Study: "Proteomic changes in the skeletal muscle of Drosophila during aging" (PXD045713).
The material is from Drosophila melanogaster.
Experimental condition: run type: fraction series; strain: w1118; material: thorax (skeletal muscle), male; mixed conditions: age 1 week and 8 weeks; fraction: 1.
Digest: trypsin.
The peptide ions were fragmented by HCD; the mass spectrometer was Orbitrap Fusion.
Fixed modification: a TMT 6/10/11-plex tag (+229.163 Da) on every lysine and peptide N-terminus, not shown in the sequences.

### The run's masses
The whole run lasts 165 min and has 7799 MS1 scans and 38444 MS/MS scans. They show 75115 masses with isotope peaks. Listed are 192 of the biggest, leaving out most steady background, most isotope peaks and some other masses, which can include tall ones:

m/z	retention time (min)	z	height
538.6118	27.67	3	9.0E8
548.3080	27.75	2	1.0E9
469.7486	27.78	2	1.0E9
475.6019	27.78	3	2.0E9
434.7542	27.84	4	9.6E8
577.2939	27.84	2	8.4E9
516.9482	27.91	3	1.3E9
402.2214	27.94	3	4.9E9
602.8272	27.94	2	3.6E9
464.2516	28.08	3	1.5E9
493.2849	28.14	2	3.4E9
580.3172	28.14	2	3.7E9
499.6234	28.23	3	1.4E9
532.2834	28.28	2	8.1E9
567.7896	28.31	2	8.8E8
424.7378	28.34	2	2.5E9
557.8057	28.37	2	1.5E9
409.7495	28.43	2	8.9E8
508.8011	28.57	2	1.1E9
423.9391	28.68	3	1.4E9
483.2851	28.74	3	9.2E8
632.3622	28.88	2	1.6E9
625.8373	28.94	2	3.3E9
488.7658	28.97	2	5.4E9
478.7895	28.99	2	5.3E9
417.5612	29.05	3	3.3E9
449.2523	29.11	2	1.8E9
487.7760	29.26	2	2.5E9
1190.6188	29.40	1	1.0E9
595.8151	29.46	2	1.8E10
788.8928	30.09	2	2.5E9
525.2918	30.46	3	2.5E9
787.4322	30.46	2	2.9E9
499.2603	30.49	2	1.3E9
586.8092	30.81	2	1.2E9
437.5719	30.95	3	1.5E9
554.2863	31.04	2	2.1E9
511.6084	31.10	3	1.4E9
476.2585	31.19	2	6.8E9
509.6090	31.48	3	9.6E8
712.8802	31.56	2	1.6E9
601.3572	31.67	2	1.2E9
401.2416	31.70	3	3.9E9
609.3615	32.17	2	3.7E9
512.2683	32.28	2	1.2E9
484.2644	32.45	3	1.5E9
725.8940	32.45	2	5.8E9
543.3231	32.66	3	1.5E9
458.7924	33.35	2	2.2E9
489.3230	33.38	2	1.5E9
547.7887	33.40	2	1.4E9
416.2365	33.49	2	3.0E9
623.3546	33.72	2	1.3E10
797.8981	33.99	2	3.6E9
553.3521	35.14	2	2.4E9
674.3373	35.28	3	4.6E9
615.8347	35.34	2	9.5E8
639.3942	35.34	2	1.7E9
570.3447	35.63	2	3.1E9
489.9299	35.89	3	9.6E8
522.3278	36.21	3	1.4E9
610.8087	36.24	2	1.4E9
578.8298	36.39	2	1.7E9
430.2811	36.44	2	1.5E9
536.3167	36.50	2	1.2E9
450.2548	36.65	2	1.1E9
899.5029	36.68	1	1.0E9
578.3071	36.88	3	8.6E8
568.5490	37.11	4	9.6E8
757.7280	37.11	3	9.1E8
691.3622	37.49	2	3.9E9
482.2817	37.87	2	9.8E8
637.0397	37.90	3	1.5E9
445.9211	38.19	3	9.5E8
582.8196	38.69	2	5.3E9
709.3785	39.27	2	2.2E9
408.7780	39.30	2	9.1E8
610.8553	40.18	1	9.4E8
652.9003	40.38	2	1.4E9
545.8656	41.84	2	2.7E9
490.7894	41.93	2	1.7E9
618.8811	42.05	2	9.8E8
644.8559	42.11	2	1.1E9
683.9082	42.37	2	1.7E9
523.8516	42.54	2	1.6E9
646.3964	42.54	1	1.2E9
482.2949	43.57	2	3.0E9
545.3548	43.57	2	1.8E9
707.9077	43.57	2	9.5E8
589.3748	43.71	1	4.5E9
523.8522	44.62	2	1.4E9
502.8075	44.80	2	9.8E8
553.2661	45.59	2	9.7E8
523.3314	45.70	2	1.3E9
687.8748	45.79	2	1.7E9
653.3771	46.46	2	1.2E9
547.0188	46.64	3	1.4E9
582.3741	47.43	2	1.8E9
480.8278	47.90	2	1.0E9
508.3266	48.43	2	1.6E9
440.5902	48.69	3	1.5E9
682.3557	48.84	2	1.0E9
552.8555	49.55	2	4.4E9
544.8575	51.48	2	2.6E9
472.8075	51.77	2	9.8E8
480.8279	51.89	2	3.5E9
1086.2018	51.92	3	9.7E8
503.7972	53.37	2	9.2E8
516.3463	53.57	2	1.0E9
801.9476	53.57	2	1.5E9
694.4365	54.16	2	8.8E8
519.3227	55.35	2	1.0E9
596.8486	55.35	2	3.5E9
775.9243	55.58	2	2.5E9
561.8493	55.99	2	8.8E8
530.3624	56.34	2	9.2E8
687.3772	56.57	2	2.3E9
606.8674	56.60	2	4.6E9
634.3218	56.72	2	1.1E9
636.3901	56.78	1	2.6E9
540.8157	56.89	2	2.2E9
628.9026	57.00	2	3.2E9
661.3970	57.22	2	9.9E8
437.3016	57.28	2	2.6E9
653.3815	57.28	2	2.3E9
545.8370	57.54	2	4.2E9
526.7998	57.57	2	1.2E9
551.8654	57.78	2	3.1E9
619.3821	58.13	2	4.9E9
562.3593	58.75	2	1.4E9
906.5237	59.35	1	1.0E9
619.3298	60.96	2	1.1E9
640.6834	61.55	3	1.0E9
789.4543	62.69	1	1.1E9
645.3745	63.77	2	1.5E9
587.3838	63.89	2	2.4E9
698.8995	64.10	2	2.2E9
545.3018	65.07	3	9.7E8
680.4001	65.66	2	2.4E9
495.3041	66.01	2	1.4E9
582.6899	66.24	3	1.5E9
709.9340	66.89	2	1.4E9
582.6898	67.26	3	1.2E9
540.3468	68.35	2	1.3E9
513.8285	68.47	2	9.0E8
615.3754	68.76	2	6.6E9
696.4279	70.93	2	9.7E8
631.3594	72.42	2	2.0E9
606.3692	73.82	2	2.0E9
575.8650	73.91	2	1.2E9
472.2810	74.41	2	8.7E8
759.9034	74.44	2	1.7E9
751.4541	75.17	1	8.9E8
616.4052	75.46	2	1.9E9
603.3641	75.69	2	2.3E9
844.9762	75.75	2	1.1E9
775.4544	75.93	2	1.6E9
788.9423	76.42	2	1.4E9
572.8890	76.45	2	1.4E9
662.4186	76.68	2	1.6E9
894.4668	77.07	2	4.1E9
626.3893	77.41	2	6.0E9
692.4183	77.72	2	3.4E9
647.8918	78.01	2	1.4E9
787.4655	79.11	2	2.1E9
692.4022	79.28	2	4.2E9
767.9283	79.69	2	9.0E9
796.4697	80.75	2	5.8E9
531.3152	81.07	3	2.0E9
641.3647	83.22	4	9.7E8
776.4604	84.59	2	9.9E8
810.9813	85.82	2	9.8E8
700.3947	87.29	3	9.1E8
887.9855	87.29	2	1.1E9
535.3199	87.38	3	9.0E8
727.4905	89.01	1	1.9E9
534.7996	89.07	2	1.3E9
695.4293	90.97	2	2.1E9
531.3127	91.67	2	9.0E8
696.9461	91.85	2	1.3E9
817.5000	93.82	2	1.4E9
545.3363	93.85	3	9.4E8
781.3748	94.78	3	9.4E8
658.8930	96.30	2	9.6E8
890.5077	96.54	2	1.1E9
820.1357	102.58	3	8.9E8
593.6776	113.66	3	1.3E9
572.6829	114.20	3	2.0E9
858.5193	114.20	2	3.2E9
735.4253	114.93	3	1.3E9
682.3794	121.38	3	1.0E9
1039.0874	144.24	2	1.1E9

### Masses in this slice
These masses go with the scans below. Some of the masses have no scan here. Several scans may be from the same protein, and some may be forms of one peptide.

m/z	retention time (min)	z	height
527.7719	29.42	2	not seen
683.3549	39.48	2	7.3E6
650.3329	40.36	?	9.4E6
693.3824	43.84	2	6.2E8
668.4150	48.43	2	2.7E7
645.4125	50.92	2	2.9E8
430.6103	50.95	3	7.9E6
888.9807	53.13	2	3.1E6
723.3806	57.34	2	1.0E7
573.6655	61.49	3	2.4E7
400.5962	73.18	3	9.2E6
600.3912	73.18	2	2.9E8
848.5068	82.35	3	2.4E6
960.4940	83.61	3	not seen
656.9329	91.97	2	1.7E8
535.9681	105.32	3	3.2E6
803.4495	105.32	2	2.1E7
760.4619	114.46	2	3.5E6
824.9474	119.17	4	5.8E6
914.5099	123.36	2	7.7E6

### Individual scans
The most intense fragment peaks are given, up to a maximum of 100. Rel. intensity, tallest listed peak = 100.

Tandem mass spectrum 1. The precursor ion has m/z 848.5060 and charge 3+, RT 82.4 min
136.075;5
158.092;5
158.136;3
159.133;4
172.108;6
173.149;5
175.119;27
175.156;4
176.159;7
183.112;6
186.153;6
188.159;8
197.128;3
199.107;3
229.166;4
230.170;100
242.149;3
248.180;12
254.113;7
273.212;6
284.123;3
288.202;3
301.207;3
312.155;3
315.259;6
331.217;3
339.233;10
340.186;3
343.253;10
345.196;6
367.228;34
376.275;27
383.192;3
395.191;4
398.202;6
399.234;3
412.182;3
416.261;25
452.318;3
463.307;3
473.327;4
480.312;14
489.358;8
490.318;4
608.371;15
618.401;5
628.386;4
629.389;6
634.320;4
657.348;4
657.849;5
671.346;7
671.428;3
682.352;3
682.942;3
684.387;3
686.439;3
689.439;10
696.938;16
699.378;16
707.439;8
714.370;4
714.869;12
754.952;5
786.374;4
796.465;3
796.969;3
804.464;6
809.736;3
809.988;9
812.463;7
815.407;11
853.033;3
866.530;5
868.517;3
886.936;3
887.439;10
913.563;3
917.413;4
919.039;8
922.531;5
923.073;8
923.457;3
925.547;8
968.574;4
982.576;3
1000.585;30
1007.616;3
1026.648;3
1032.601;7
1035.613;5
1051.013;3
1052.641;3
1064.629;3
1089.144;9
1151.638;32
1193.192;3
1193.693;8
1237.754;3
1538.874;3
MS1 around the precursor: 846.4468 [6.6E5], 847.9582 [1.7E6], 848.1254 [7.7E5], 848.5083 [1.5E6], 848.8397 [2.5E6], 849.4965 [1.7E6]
Peak labels:
y1 175.119
y2 288.202
y3 416.261
y6 699.378
y7 812.463
y8 925.547
y10 1151.638
y11 2+ 754.952
y14 2+ 868.517
y15 2+ 919.039
y16 2+ 968.574
y17 2+ 1032.601
y18 2+ 1089.144
b1 367.228
b2 480.312
b3 608.371
b4 707.439
b7 922.531
b8 1035.613
b9 2+ 696.938
b11 2+ 809.988
b12 2+ 866.530
b13 2+ 923.073
b16 2+ 1064.629
y1-NH3 158.092
y3-NH3 399.234
y6-NH3 682.352
a1 339.233
a2 452.318
a8 1007.616
internal PAD 284.123
internal PEL 340.186
internal PADQ 412.182
tag ion 230.170
Suggested sequence: HIQVTGGLKPELLPADQLR 99%

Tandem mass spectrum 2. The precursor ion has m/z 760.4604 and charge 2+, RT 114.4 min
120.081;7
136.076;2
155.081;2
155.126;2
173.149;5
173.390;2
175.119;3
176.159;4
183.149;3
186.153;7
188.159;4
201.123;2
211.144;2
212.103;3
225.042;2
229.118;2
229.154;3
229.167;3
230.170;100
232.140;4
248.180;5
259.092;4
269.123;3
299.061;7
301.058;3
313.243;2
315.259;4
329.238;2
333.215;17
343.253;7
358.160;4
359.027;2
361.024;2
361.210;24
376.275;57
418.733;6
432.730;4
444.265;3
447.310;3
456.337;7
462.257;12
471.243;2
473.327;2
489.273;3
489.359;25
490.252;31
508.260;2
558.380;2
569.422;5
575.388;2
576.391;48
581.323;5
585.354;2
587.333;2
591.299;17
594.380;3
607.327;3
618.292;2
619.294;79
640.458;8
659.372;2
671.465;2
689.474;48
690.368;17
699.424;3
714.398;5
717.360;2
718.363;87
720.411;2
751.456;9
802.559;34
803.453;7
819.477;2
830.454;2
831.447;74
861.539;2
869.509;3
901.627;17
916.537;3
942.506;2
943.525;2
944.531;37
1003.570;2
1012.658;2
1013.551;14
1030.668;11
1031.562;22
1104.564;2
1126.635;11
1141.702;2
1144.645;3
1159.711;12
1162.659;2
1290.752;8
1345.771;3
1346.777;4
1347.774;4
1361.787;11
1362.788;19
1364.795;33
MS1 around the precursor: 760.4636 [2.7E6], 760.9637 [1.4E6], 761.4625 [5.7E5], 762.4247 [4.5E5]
Peak labels:
y1 376.275
y2 489.359
y3 576.391
y4 689.474
y5 802.559
y6 901.627
y7 1030.668
y8 1159.711
b1 361.210
b2 490.252
b3 619.294
b4 718.363
b5 831.447
b6 944.531
b7 1031.562
b8 1144.645
y3-H2O 558.380
y4-H2O 671.465
y7-H2O 1012.658
y8-H2O 1141.702
b7-H2O 1013.551
b8-H2O 1126.635
a1 333.215
a2 462.257
a3 591.299
a4 690.368
a5 803.453
a6 916.537
a7 1003.570
precursor-H2O 2+ 751.456
internal LS 201.123
internal EV 229.118
internal EE 259.092
internal EEV 358.160
internal EEVI 471.243
tag ion 230.170
Suggested sequence: MEEVILSLK 99%

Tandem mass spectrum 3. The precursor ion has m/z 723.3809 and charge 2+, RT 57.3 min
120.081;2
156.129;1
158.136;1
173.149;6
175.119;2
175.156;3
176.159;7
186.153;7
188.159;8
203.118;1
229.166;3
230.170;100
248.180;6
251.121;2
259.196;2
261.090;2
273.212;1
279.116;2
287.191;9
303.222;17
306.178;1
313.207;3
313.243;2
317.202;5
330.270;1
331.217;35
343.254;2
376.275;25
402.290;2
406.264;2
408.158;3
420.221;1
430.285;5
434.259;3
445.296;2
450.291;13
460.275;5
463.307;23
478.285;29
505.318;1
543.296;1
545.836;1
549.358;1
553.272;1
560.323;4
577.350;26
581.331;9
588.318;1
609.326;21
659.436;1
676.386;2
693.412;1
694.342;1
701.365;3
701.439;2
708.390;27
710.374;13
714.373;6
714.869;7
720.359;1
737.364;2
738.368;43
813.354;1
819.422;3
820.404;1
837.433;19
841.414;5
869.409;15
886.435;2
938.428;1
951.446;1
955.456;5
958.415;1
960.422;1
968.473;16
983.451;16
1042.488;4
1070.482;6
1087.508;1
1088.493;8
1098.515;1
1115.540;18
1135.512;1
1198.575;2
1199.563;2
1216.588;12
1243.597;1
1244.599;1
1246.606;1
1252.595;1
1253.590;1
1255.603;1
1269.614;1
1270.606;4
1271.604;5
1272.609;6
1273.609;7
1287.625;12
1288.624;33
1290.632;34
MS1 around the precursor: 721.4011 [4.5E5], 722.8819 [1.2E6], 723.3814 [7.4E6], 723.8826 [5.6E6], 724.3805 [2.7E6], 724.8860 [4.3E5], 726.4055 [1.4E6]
Peak labels:
y1 376.275
y2 463.307
y3 577.350
y4 708.390
y5 837.433
y6 968.473
y7 1115.540
b1 331.217
b2 478.285
b3 609.326
b4 738.368
b5 869.409
b6 983.451
b7 1070.482
y2-H2O 445.296
y3-NH3 560.323
y5-H2O 819.422
y5-NH3 820.404
y6-NH3 951.446
y7-NH3 1098.515
b2-H2O 460.275
b4-H2O 720.359
a1 303.222
a2 450.291
a3 581.331
a4 710.374
a5 841.414
a6 955.456
a7 1042.488
precursor-H2O 2+ 714.373
precursor-NH3 2+ 714.869
internal FM-CO 251.121
internal ME 261.090
internal FM 279.116
internal FME 408.158
immonium F 120.081
tag ion 230.170
Suggested sequence: TFMEMNSK 99%

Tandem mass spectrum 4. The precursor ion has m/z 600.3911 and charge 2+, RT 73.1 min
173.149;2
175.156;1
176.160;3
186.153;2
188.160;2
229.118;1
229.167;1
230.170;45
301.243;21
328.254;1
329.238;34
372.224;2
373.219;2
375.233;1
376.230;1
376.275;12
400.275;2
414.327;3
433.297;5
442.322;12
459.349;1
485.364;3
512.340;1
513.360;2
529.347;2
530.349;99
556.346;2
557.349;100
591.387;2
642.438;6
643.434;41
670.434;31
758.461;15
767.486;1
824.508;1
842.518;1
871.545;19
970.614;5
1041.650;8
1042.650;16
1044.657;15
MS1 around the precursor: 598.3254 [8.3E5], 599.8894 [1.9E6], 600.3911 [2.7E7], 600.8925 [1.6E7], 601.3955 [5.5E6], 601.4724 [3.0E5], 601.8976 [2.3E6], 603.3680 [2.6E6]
Peak labels:
y1 376.275
y2 433.297
y3 530.349
y4 643.434
y5 758.461
y6 871.545
b1 329.238
b2 442.322
b3 557.349
b4 670.434
b5 767.486
b6 824.508
y3-H2O 512.340
a1 301.243
a2 414.327
a4 642.438
precursor-H2O 2+ 591.387
internal ID 229.118
tag ion 230.170
Suggested sequence: VIDIPGK 99%

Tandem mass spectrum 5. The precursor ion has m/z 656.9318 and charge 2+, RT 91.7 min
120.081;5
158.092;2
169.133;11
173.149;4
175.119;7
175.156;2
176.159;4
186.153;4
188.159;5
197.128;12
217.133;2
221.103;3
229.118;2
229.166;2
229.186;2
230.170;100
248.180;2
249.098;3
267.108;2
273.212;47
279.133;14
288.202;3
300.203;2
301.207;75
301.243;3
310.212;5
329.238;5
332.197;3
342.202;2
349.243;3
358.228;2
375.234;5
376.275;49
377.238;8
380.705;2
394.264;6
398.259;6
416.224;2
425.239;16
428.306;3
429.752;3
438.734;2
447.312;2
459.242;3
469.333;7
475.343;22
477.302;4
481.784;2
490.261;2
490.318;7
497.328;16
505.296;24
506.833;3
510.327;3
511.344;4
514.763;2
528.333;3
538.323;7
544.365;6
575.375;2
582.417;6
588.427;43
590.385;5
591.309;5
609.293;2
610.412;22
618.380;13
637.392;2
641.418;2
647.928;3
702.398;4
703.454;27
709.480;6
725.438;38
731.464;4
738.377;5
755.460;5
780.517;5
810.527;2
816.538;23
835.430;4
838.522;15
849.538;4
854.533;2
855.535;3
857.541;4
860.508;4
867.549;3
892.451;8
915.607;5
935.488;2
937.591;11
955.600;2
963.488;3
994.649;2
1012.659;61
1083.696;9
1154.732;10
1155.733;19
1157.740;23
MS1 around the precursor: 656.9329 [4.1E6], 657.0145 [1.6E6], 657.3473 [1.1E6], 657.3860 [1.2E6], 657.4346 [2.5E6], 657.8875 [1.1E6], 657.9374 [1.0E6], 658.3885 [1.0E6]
Peak labels:
y1 376.275
y2 475.343
y3 588.427
y4 703.454
y5 816.538
y6 915.607
y7 1012.659
y7 2+ 506.833
b1 301.207
b2 398.259
b3 497.328
b4 610.412
b5 725.438
b6 838.522
b7 937.591
y7-H2O 994.649
a1 273.212
a3 469.333
a4 582.417
a6 810.527
precursor-H2O 2+ 647.928
internal PV-CO 169.133
internal PV 197.128
internal ID 229.118
internal PVI 310.212
internal IDL 342.202
internal PVID 425.239
internal PVIDL 538.323
internal PVIDLV 637.392
tag ion 230.170
Suggested sequence: APVIDLVK 99%

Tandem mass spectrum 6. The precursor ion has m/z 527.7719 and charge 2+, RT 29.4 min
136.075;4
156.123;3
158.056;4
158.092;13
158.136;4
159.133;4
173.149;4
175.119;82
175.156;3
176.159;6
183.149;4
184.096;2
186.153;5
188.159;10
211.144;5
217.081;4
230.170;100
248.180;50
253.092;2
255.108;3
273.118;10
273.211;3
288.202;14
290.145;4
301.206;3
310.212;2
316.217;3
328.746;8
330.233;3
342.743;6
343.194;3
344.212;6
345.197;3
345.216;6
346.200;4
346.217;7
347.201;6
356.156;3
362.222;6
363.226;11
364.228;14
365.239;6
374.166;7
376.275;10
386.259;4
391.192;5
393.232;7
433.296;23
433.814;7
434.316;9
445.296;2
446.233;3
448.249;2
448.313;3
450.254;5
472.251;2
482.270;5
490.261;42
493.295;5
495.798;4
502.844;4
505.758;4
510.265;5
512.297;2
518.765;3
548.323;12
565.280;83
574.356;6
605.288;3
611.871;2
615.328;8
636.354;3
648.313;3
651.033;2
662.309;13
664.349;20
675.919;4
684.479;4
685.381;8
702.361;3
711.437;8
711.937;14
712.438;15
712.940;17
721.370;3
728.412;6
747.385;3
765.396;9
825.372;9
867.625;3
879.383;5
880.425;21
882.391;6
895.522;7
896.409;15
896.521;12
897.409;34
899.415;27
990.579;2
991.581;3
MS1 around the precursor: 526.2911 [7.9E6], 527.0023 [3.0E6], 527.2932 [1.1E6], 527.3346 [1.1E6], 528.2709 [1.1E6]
Peak labels:
y1 175.119
y2 290.145
y3 391.192
y4 490.261
y5 605.288
y6 662.309
b1 393.232
b2 450.254
b3 565.280
b4 664.349
b5 765.396
b6 880.425
y1-NH3 158.092
y2-NH3 273.118
y3-NH3 374.166
y4-H2O 472.251
b5-H2O 747.385
a1 365.239
a4 636.354
precursor-H2O 2+ 518.765
immonium Y 136.075
tag ion 230.170
Suggested sequence: YGDVTDR 99%

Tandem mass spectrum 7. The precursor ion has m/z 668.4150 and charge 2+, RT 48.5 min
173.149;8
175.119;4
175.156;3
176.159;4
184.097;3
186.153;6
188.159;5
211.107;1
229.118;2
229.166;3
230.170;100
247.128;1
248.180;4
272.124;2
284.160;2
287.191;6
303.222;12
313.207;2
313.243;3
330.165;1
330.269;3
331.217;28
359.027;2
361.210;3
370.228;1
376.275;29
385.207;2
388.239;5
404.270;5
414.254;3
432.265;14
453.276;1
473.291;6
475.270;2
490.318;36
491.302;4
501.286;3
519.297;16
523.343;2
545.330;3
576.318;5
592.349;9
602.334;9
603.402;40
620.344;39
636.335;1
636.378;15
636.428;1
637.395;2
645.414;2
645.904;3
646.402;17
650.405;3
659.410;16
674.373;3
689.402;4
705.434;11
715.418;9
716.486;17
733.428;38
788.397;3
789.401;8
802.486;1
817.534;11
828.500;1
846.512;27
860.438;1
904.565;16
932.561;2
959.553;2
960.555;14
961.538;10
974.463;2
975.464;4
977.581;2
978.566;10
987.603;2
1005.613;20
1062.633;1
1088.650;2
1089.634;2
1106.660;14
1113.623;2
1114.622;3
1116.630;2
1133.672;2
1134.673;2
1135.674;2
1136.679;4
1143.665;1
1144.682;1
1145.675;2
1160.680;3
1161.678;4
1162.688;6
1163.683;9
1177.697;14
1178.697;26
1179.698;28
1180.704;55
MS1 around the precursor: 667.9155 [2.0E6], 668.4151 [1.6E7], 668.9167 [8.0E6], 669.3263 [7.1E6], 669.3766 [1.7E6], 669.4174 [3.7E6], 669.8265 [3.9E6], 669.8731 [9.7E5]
Peak labels:
y1 376.275
y2 490.318
y3 603.402
y4 716.486
y5 817.534
y6 904.565
y7 1005.613
b1 331.217
b2 432.265
b3 519.297
b4 620.344
b5 733.428
b6 846.512
b7 960.555
y2-NH3 473.291
y7-H2O 987.603
b2-H2O 414.254
b3-H2O 501.286
b4-H2O 602.334
b5-H2O 715.418
b6-H2O 828.500
a1 303.222
a2 404.270
a3 491.302
a4 592.349
a5 705.434
a7 932.561
precursor-H2O 2+ 659.410
tag ion 230.170
Suggested sequence: TTSTILNK 99%

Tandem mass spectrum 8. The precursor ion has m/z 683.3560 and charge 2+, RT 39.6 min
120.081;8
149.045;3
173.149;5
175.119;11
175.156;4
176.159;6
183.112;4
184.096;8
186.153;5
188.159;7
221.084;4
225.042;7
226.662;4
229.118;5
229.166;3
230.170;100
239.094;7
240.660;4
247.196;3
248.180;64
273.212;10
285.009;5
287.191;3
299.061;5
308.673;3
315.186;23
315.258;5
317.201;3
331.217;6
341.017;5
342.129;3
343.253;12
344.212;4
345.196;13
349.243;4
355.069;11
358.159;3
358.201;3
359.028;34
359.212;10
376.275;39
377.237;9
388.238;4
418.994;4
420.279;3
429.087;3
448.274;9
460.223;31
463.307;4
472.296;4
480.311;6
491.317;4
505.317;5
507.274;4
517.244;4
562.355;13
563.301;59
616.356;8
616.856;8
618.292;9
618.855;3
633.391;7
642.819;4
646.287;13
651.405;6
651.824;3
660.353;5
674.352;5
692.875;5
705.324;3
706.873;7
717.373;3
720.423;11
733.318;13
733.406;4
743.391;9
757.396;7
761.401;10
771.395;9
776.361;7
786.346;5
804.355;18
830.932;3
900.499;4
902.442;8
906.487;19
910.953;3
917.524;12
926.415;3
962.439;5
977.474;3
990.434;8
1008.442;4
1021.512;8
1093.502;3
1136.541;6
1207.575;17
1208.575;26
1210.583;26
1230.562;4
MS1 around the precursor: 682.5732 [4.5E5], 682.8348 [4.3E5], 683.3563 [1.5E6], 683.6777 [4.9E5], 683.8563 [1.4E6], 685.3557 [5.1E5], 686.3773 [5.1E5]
Peak labels:
y1 376.275
y2 562.355
y3 633.391
y4 720.423
y6 906.487
y7 1021.512
b1 345.196
b2 460.223
b3 517.244
b4 646.287
b5 733.318
b6 804.355
b7 990.434
b6-H2O 786.346
a1 317.201
a4 618.292
a5 705.324
a6 776.361
a7 962.439
precursor-H2O 2+ 674.352
tag ion 230.170
Suggested sequence: DDGESAWK 99%

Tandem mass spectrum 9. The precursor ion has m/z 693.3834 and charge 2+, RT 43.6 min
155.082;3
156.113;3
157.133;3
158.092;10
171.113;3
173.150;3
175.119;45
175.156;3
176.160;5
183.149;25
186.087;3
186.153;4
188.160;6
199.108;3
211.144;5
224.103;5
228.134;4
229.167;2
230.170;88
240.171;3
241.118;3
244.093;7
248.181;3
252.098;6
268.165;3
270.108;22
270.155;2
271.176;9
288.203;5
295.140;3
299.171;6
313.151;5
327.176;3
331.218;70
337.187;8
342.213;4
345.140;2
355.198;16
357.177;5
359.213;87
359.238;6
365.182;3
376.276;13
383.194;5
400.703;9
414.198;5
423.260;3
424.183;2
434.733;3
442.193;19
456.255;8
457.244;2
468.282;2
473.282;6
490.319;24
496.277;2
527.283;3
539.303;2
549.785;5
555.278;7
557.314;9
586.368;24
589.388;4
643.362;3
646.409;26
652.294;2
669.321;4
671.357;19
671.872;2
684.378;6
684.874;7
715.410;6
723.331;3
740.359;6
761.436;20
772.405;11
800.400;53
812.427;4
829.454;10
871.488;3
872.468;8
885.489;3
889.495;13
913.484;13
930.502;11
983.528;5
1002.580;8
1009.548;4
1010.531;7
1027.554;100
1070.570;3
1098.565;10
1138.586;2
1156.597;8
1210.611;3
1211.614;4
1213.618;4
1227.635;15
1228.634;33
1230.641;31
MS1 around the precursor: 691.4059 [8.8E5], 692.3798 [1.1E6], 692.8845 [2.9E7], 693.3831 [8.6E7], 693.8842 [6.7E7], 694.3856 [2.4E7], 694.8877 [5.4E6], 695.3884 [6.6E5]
Peak labels:
y1 175.119
y2 288.203
y3 359.238
y4 473.282
y5 586.368
y6 715.410
y7 829.454
y8 930.502
y9 1027.554
b1 359.213
b3 557.314
b4 671.357
b5 800.400
b6 913.484
b8 1098.565
y1-NH3 158.092
y2-NH3 271.176
y3-NH3 342.213
y4-NH3 456.255
y7-NH3 812.427
y8-NH3 2+ 457.244
y9-H2O 1009.548
y9-NH3 1010.531
b3-H2O 539.303
a1 331.218
a4 643.362
a5 772.405
a6 885.489
a8 1070.570
precursor-H2O 2+ 684.378
precursor-NH3 2+ 684.874
internal PT-CO 171.113
internal NA 186.087
internal PT 199.108
internal IN 228.134
internal NE 244.093
internal PTN-H2O 295.140
internal INA 299.171
internal PTN 313.151
internal TNE 345.140
internal NEI 357.177
internal PTNE 442.193
internal PTNEI 555.278
internal PTNEIN 669.321
tag ion 230.170
Suggested sequence: EPTNEINALR 99%

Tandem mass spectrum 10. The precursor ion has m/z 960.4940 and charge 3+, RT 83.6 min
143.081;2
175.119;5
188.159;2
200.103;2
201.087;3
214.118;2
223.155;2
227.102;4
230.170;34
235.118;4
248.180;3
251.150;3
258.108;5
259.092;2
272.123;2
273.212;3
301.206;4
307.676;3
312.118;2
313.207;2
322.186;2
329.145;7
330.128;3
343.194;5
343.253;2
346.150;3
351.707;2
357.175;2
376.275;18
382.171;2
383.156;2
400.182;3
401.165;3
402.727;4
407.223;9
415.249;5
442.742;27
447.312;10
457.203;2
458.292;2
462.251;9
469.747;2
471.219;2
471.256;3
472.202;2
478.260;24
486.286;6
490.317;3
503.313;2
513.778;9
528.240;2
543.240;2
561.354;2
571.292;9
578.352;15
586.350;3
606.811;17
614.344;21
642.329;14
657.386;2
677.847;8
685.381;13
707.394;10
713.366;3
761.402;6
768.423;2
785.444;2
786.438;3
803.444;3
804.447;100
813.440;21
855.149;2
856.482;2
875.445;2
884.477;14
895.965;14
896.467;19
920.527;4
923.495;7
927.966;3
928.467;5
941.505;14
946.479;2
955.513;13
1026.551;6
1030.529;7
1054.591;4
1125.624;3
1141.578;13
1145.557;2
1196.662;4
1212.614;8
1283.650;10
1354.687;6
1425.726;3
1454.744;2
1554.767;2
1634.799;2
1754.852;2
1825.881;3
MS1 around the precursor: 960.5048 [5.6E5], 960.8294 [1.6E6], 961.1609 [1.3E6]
Peak labels:
y1 376.275
y2 447.312
y3 578.352
y4 707.394
y5 804.447
y5 2+ 402.727
y6 941.505
y6 2+ 471.256
y7 1054.591
y8 1125.624
y9 1196.662
y11 1454.744
b1 301.206
b2 415.249
b3 486.286
b4 614.344
b5 685.381
b6 813.440
b7 884.477
b8 955.513
b9 1026.551
b10 1141.578
b11 1212.614
b12 1283.650
b13 1354.687
b14 1425.726
b15 1554.767
b17 1754.852
b18 1825.881
y5-H2O 786.438
y6-H2O 923.495
y6-H2O 2+ 462.251
a1 273.212
a3 458.292
a4 586.350
a5 657.386
a6 785.444
a7 856.482
internal AA 143.081
internal AQ 200.103
internal AE 201.087
internal AAA 214.118
internal LH-CO 223.155
internal PE 227.102
internal HP 235.118
internal LH 251.150
internal AAD 258.108
internal EE 259.092
internal AAE 272.123
internal AEE-H2O 312.118
internal ALH 322.186
internal AAAD 329.145
internal AEE 330.128
internal AAEE 401.165
tag ion 230.170
Suggested sequence: ANAQAQAAADAAAAEEAALHPEMAK 99%

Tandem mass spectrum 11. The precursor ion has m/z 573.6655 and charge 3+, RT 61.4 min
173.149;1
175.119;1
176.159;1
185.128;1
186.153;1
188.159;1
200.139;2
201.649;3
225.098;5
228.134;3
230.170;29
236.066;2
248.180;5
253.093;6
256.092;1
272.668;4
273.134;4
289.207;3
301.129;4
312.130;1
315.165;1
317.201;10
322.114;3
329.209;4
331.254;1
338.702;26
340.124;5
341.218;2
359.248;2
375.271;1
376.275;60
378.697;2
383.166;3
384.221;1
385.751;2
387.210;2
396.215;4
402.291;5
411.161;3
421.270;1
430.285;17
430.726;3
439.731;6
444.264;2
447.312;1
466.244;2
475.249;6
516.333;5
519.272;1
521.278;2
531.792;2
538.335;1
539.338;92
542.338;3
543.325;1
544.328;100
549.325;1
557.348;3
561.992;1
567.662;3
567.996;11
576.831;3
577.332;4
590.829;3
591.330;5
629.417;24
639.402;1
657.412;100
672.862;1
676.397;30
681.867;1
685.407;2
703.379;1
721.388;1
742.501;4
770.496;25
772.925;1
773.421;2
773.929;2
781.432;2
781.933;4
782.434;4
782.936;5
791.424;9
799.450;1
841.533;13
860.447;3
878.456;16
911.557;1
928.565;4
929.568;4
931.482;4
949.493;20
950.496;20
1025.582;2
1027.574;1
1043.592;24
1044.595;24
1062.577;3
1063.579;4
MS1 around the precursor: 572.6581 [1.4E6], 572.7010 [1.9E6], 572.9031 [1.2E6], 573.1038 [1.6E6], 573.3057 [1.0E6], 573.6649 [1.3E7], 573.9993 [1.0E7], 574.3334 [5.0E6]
Peak labels:
y1 376.275
y2 539.338
y3 676.397
y3 2+ 338.702
y4 791.424
y4 2+ 396.215
y5 878.456
y5 2+ 439.731
y6 949.493
y6 2+ 475.249
y7 1062.577
y7 2+ 531.792
b1 317.201
b2 430.285
b3 544.328
b4 657.412
b5 770.496
b6 841.533
b7 928.565
b8 1043.592
b9 2+ 590.829
y1-NH3 359.248
y4-H2O 2+ 387.210
y5-H2O 860.447
y5-H2O 2+ 430.726
y6-H2O 931.482
y6-H2O 2+ 466.244
b4-H2O 639.402
b8-H2O 1025.582
a1 289.207
a2 402.291
a3 516.333
a4 629.417
a5 742.501
precursor-H2O 3+ 567.662
internal IA 185.128
internal IN-CO 200.139
internal DH-CO 225.098
internal IN 228.134
internal DH 253.093
internal HY-CO 273.134
internal HY 301.129
internal SDH-H2O 322.114
internal SDH 340.124
internal INL 341.218
internal ASDH 411.161
tag ion 230.170
b9 2+ isotope 591.330
b7 isotope 929.568
y6 isotope 950.496
b8 isotope 1044.595
y7 isotope 1063.579
Suggested sequence: SINLIASDHYK 99%

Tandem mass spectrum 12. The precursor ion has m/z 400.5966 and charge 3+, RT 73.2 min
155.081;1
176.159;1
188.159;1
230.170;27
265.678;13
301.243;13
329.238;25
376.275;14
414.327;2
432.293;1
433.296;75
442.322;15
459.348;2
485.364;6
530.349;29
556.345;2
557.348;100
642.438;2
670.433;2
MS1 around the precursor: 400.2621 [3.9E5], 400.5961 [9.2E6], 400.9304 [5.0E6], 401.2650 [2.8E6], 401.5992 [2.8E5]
Same neutral mass as scan 4, at another charge and at about the same time. Shared peaks include that scan's b1, b2, b3, b4, y1, y2 and y3.
Peak labels:
y1 376.275
y2 433.296
y3 530.349
y3 2+ 265.678
b1 329.238
b2 442.322
b3 557.348
b4 670.433
a1 301.243
a2 414.327
a4 642.438
internal PG 155.081
tag ion 230.170
Suggested sequence: VIDIPGK 98%

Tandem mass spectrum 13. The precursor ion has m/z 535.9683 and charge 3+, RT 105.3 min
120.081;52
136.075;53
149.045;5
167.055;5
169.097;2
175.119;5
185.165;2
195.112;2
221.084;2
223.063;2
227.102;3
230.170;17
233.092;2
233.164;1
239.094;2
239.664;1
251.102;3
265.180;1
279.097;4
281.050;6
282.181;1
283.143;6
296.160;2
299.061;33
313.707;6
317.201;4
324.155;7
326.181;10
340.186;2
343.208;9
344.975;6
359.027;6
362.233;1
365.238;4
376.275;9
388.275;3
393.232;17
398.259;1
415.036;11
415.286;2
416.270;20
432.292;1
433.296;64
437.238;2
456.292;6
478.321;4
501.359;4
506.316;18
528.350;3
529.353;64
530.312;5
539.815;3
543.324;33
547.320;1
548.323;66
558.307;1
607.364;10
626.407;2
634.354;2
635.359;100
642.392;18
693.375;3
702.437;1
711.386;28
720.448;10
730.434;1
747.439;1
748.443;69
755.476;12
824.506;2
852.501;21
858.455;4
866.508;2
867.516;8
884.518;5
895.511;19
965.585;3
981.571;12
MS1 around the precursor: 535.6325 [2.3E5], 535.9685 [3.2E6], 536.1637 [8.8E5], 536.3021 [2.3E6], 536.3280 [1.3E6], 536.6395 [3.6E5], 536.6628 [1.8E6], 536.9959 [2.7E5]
Peak labels:
y1 376.275
y2 433.296
y3 548.323
y4 711.386
y5 858.455
b1 393.232
b2 506.316
b3 635.359
b4 748.443
b5 895.511
y2-H2O 415.286
y2-NH3 416.270
y3-H2O 530.312
y4-H2O 693.375
b4-H2O 730.434
a1 365.238
a2 478.321
a3 607.364
a4 720.448
a5 867.516
internal YD-CO 251.102
internal YD 279.097
immonium F 120.081
immonium Y 136.075
tag ion 230.170
Suggested sequence: YIELFYDGK 99%
Likely interfering peptide: SVLPPELVSLPAR [z=3] - y1 175.119, y3 343.208, y4 456.292, b3 529.353, y5 543.324, b4 626.407, y6 642.392, y7 755.476, b6 852.501, y8 884.518, b7 965.585, y9 981.571

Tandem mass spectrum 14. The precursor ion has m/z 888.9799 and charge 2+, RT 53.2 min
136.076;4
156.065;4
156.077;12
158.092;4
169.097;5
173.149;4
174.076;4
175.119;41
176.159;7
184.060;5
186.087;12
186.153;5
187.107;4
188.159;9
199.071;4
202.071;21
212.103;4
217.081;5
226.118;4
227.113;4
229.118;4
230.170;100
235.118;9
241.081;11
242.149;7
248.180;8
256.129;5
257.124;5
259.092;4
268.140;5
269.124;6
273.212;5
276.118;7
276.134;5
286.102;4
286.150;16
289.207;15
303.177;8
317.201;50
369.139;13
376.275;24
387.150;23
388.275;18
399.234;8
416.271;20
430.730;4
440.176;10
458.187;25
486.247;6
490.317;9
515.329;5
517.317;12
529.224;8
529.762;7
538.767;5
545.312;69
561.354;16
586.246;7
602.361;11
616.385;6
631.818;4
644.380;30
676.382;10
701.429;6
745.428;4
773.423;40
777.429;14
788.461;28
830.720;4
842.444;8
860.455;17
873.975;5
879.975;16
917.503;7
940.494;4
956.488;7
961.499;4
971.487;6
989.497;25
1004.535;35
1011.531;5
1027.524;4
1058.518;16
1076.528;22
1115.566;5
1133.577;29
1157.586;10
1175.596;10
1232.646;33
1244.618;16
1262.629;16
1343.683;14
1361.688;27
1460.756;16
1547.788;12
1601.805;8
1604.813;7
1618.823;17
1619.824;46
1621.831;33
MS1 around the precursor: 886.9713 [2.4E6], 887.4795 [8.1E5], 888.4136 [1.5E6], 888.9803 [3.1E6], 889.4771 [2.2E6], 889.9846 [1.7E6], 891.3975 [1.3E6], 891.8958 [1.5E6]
Peak labels:
y1 175.119
y2 303.177
y4 515.329
y5 602.361
y6 701.429
y7 788.461
y8 917.503
y9 1004.535
y10 1133.577
y11 1232.646
y13 1460.756
b1 317.201
b2 416.271
b3 545.312
b4 644.380
b5 773.423
b6 860.455
b7 989.497
b8 1076.528
b9 1175.596
b10 1262.629
b11 1361.688
y1-NH3 158.092
y2-NH3 286.150
y3-NH3 399.234
y10-H2O 1115.566
b6-H2O 842.444
b7-H2O 971.487
b8-H2O 1058.518
b9-H2O 1157.586
b10-H2O 1244.618
b11-H2O 1343.683
a1 289.207
a2 388.275
a3 517.317
a4 616.385
a5 745.428
a7 961.499
precursor-H2O 2+ 879.975
internal SV-H2O 169.097
internal SV 187.107
internal ES-H2O 199.071
internal ES 217.081
internal VE 229.118
internal IQ 242.149
tag ion 230.170
Suggested sequence: SVEVESESVSVIQR 99%

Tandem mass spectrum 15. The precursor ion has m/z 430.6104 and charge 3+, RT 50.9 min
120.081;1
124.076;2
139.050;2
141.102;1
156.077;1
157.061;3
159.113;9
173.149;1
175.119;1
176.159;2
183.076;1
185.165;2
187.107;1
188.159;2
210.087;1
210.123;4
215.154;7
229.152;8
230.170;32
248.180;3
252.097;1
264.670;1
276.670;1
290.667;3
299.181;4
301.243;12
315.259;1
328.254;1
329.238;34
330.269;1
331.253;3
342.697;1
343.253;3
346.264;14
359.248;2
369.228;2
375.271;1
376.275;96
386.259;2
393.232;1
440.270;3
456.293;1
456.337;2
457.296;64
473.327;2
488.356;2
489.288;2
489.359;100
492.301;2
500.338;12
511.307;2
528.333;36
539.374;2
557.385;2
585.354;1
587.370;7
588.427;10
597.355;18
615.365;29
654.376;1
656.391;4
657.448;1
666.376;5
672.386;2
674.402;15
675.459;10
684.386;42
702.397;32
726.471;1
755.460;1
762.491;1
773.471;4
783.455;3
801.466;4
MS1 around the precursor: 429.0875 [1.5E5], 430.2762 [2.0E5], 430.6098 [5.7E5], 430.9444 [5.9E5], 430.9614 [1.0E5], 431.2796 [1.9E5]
Peak labels:
y1 376.275
y2 489.359
y3 588.427
y4 675.459
y5 762.491
b1 329.238
b2 457.296
b3 528.333
b4 615.365
b5 702.397
b6 801.466
y1-NH3 359.248
y4-H2O 657.448
b2-NH3 440.270
b3-NH3 511.307
b4-H2O 597.355
b5-H2O 684.386
b6-H2O 783.455
a1 301.243
a3 500.338
a4 587.370
a5 674.402
a6 773.471
internal SV-CO 159.113
internal SV 187.107
tag ion 230.170
Suggested sequence: VQASSVLK 99%

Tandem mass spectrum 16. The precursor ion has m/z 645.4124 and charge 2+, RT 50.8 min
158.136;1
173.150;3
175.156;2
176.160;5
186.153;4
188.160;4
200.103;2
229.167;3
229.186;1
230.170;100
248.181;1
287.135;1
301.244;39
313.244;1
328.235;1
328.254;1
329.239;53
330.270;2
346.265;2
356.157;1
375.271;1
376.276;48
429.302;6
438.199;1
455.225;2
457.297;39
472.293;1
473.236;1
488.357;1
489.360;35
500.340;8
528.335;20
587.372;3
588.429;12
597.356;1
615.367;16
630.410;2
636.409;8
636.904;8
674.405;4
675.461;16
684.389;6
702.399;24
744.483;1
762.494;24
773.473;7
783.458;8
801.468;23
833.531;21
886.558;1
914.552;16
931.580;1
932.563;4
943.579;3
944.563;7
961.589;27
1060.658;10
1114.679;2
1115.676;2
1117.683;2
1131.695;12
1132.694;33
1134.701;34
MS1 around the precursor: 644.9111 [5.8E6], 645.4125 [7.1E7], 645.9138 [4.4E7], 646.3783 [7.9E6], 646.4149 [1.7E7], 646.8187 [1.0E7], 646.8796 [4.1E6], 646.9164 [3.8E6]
The same neutral mass as scan 15, in a different charge state and at about the same time. Shared peaks include that scan's b4, b5, b6, y1, y2, y3, y4 and y5.
Peak labels:
y1 376.276
y2 489.360
y3 588.429
y4 675.461
y5 762.494
y6 833.531
y7 961.589
b1 329.239
b2 457.297
b3 528.335
b4 615.367
b5 702.399
b6 801.468
b7 914.552
y5-H2O 744.483
y7-H2O 943.579
y7-NH3 944.563
y7-H2O 2+ 472.293
b4-H2O 597.356
b5-H2O 684.389
b6-H2O 783.458
a1 301.244
a2 429.302
a3 500.340
a4 587.372
a5 674.405
a6 773.473
a7 886.558
precursor-H2O 2+ 636.409
precursor-NH3 2+ 636.904
internal QA 200.103
internal QAS 287.135
tag ion 230.170
Suggested sequence: VQASSVLK 99%

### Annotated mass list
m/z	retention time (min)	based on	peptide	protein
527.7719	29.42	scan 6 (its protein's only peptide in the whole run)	YGDVTDR	Saf-B (rests on one peptide)
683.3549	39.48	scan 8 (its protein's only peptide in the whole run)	DDGESAWK	Snap24 (rests on one peptide)
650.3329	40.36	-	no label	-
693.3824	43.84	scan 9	EPTNEINALR	COX4
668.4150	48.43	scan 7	TTSTILNK	anon-EST:fe2A9
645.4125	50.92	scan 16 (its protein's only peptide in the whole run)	VQASSVLK	Pgd (rests on one peptide)
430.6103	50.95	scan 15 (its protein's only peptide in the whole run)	VQASSVLK	Pgd (rests on one peptide)
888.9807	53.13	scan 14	SVEVESESVSVIQR	para
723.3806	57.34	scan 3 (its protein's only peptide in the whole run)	TFMEMNSK	wdb (rests on one peptide)
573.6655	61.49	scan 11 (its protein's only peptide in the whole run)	SINLIASDHYK	RE51958p (Q86NS1) (rests on one peptide)
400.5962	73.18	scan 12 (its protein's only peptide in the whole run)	VIDIPGK	LP16180p (Q5U137) (rests on one peptide)
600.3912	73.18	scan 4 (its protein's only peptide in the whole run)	VIDIPGK	LP16180p (Q5U137) (rests on one peptide)
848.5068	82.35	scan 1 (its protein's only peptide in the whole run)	HIQVTGGLKPELLPADQLR	Uncharacterized protein, isoform B (M9PCI1) (rests on one peptide)
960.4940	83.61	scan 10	ANAQAQAAADAAAAEEAALHPEMAK	para
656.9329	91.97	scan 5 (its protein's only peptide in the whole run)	APVIDLVK	RpL27A (rests on one peptide)
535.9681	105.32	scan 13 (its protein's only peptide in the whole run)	YIELFYDGK	glo (rests on one peptide)
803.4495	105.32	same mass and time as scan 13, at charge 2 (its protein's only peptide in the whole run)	YIELFYDGK	glo (rests on one peptide)
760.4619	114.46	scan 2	MEEVILSLK	anon-EST:fe2A9
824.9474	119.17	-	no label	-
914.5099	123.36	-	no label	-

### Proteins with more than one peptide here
- Scans 2 and 7: 2 peptides of Uncharacterized protein, isoform A (anon-EST:fe2A9, Q59DP4). These scans cover residues 90-98 and 508-515 of its 663 residues.
- Scans 10 and 14: 2 peptides of Sodium channel protein para (para, P35500). These scans cover residues 468-492 and 523-536 of its 2131 residues.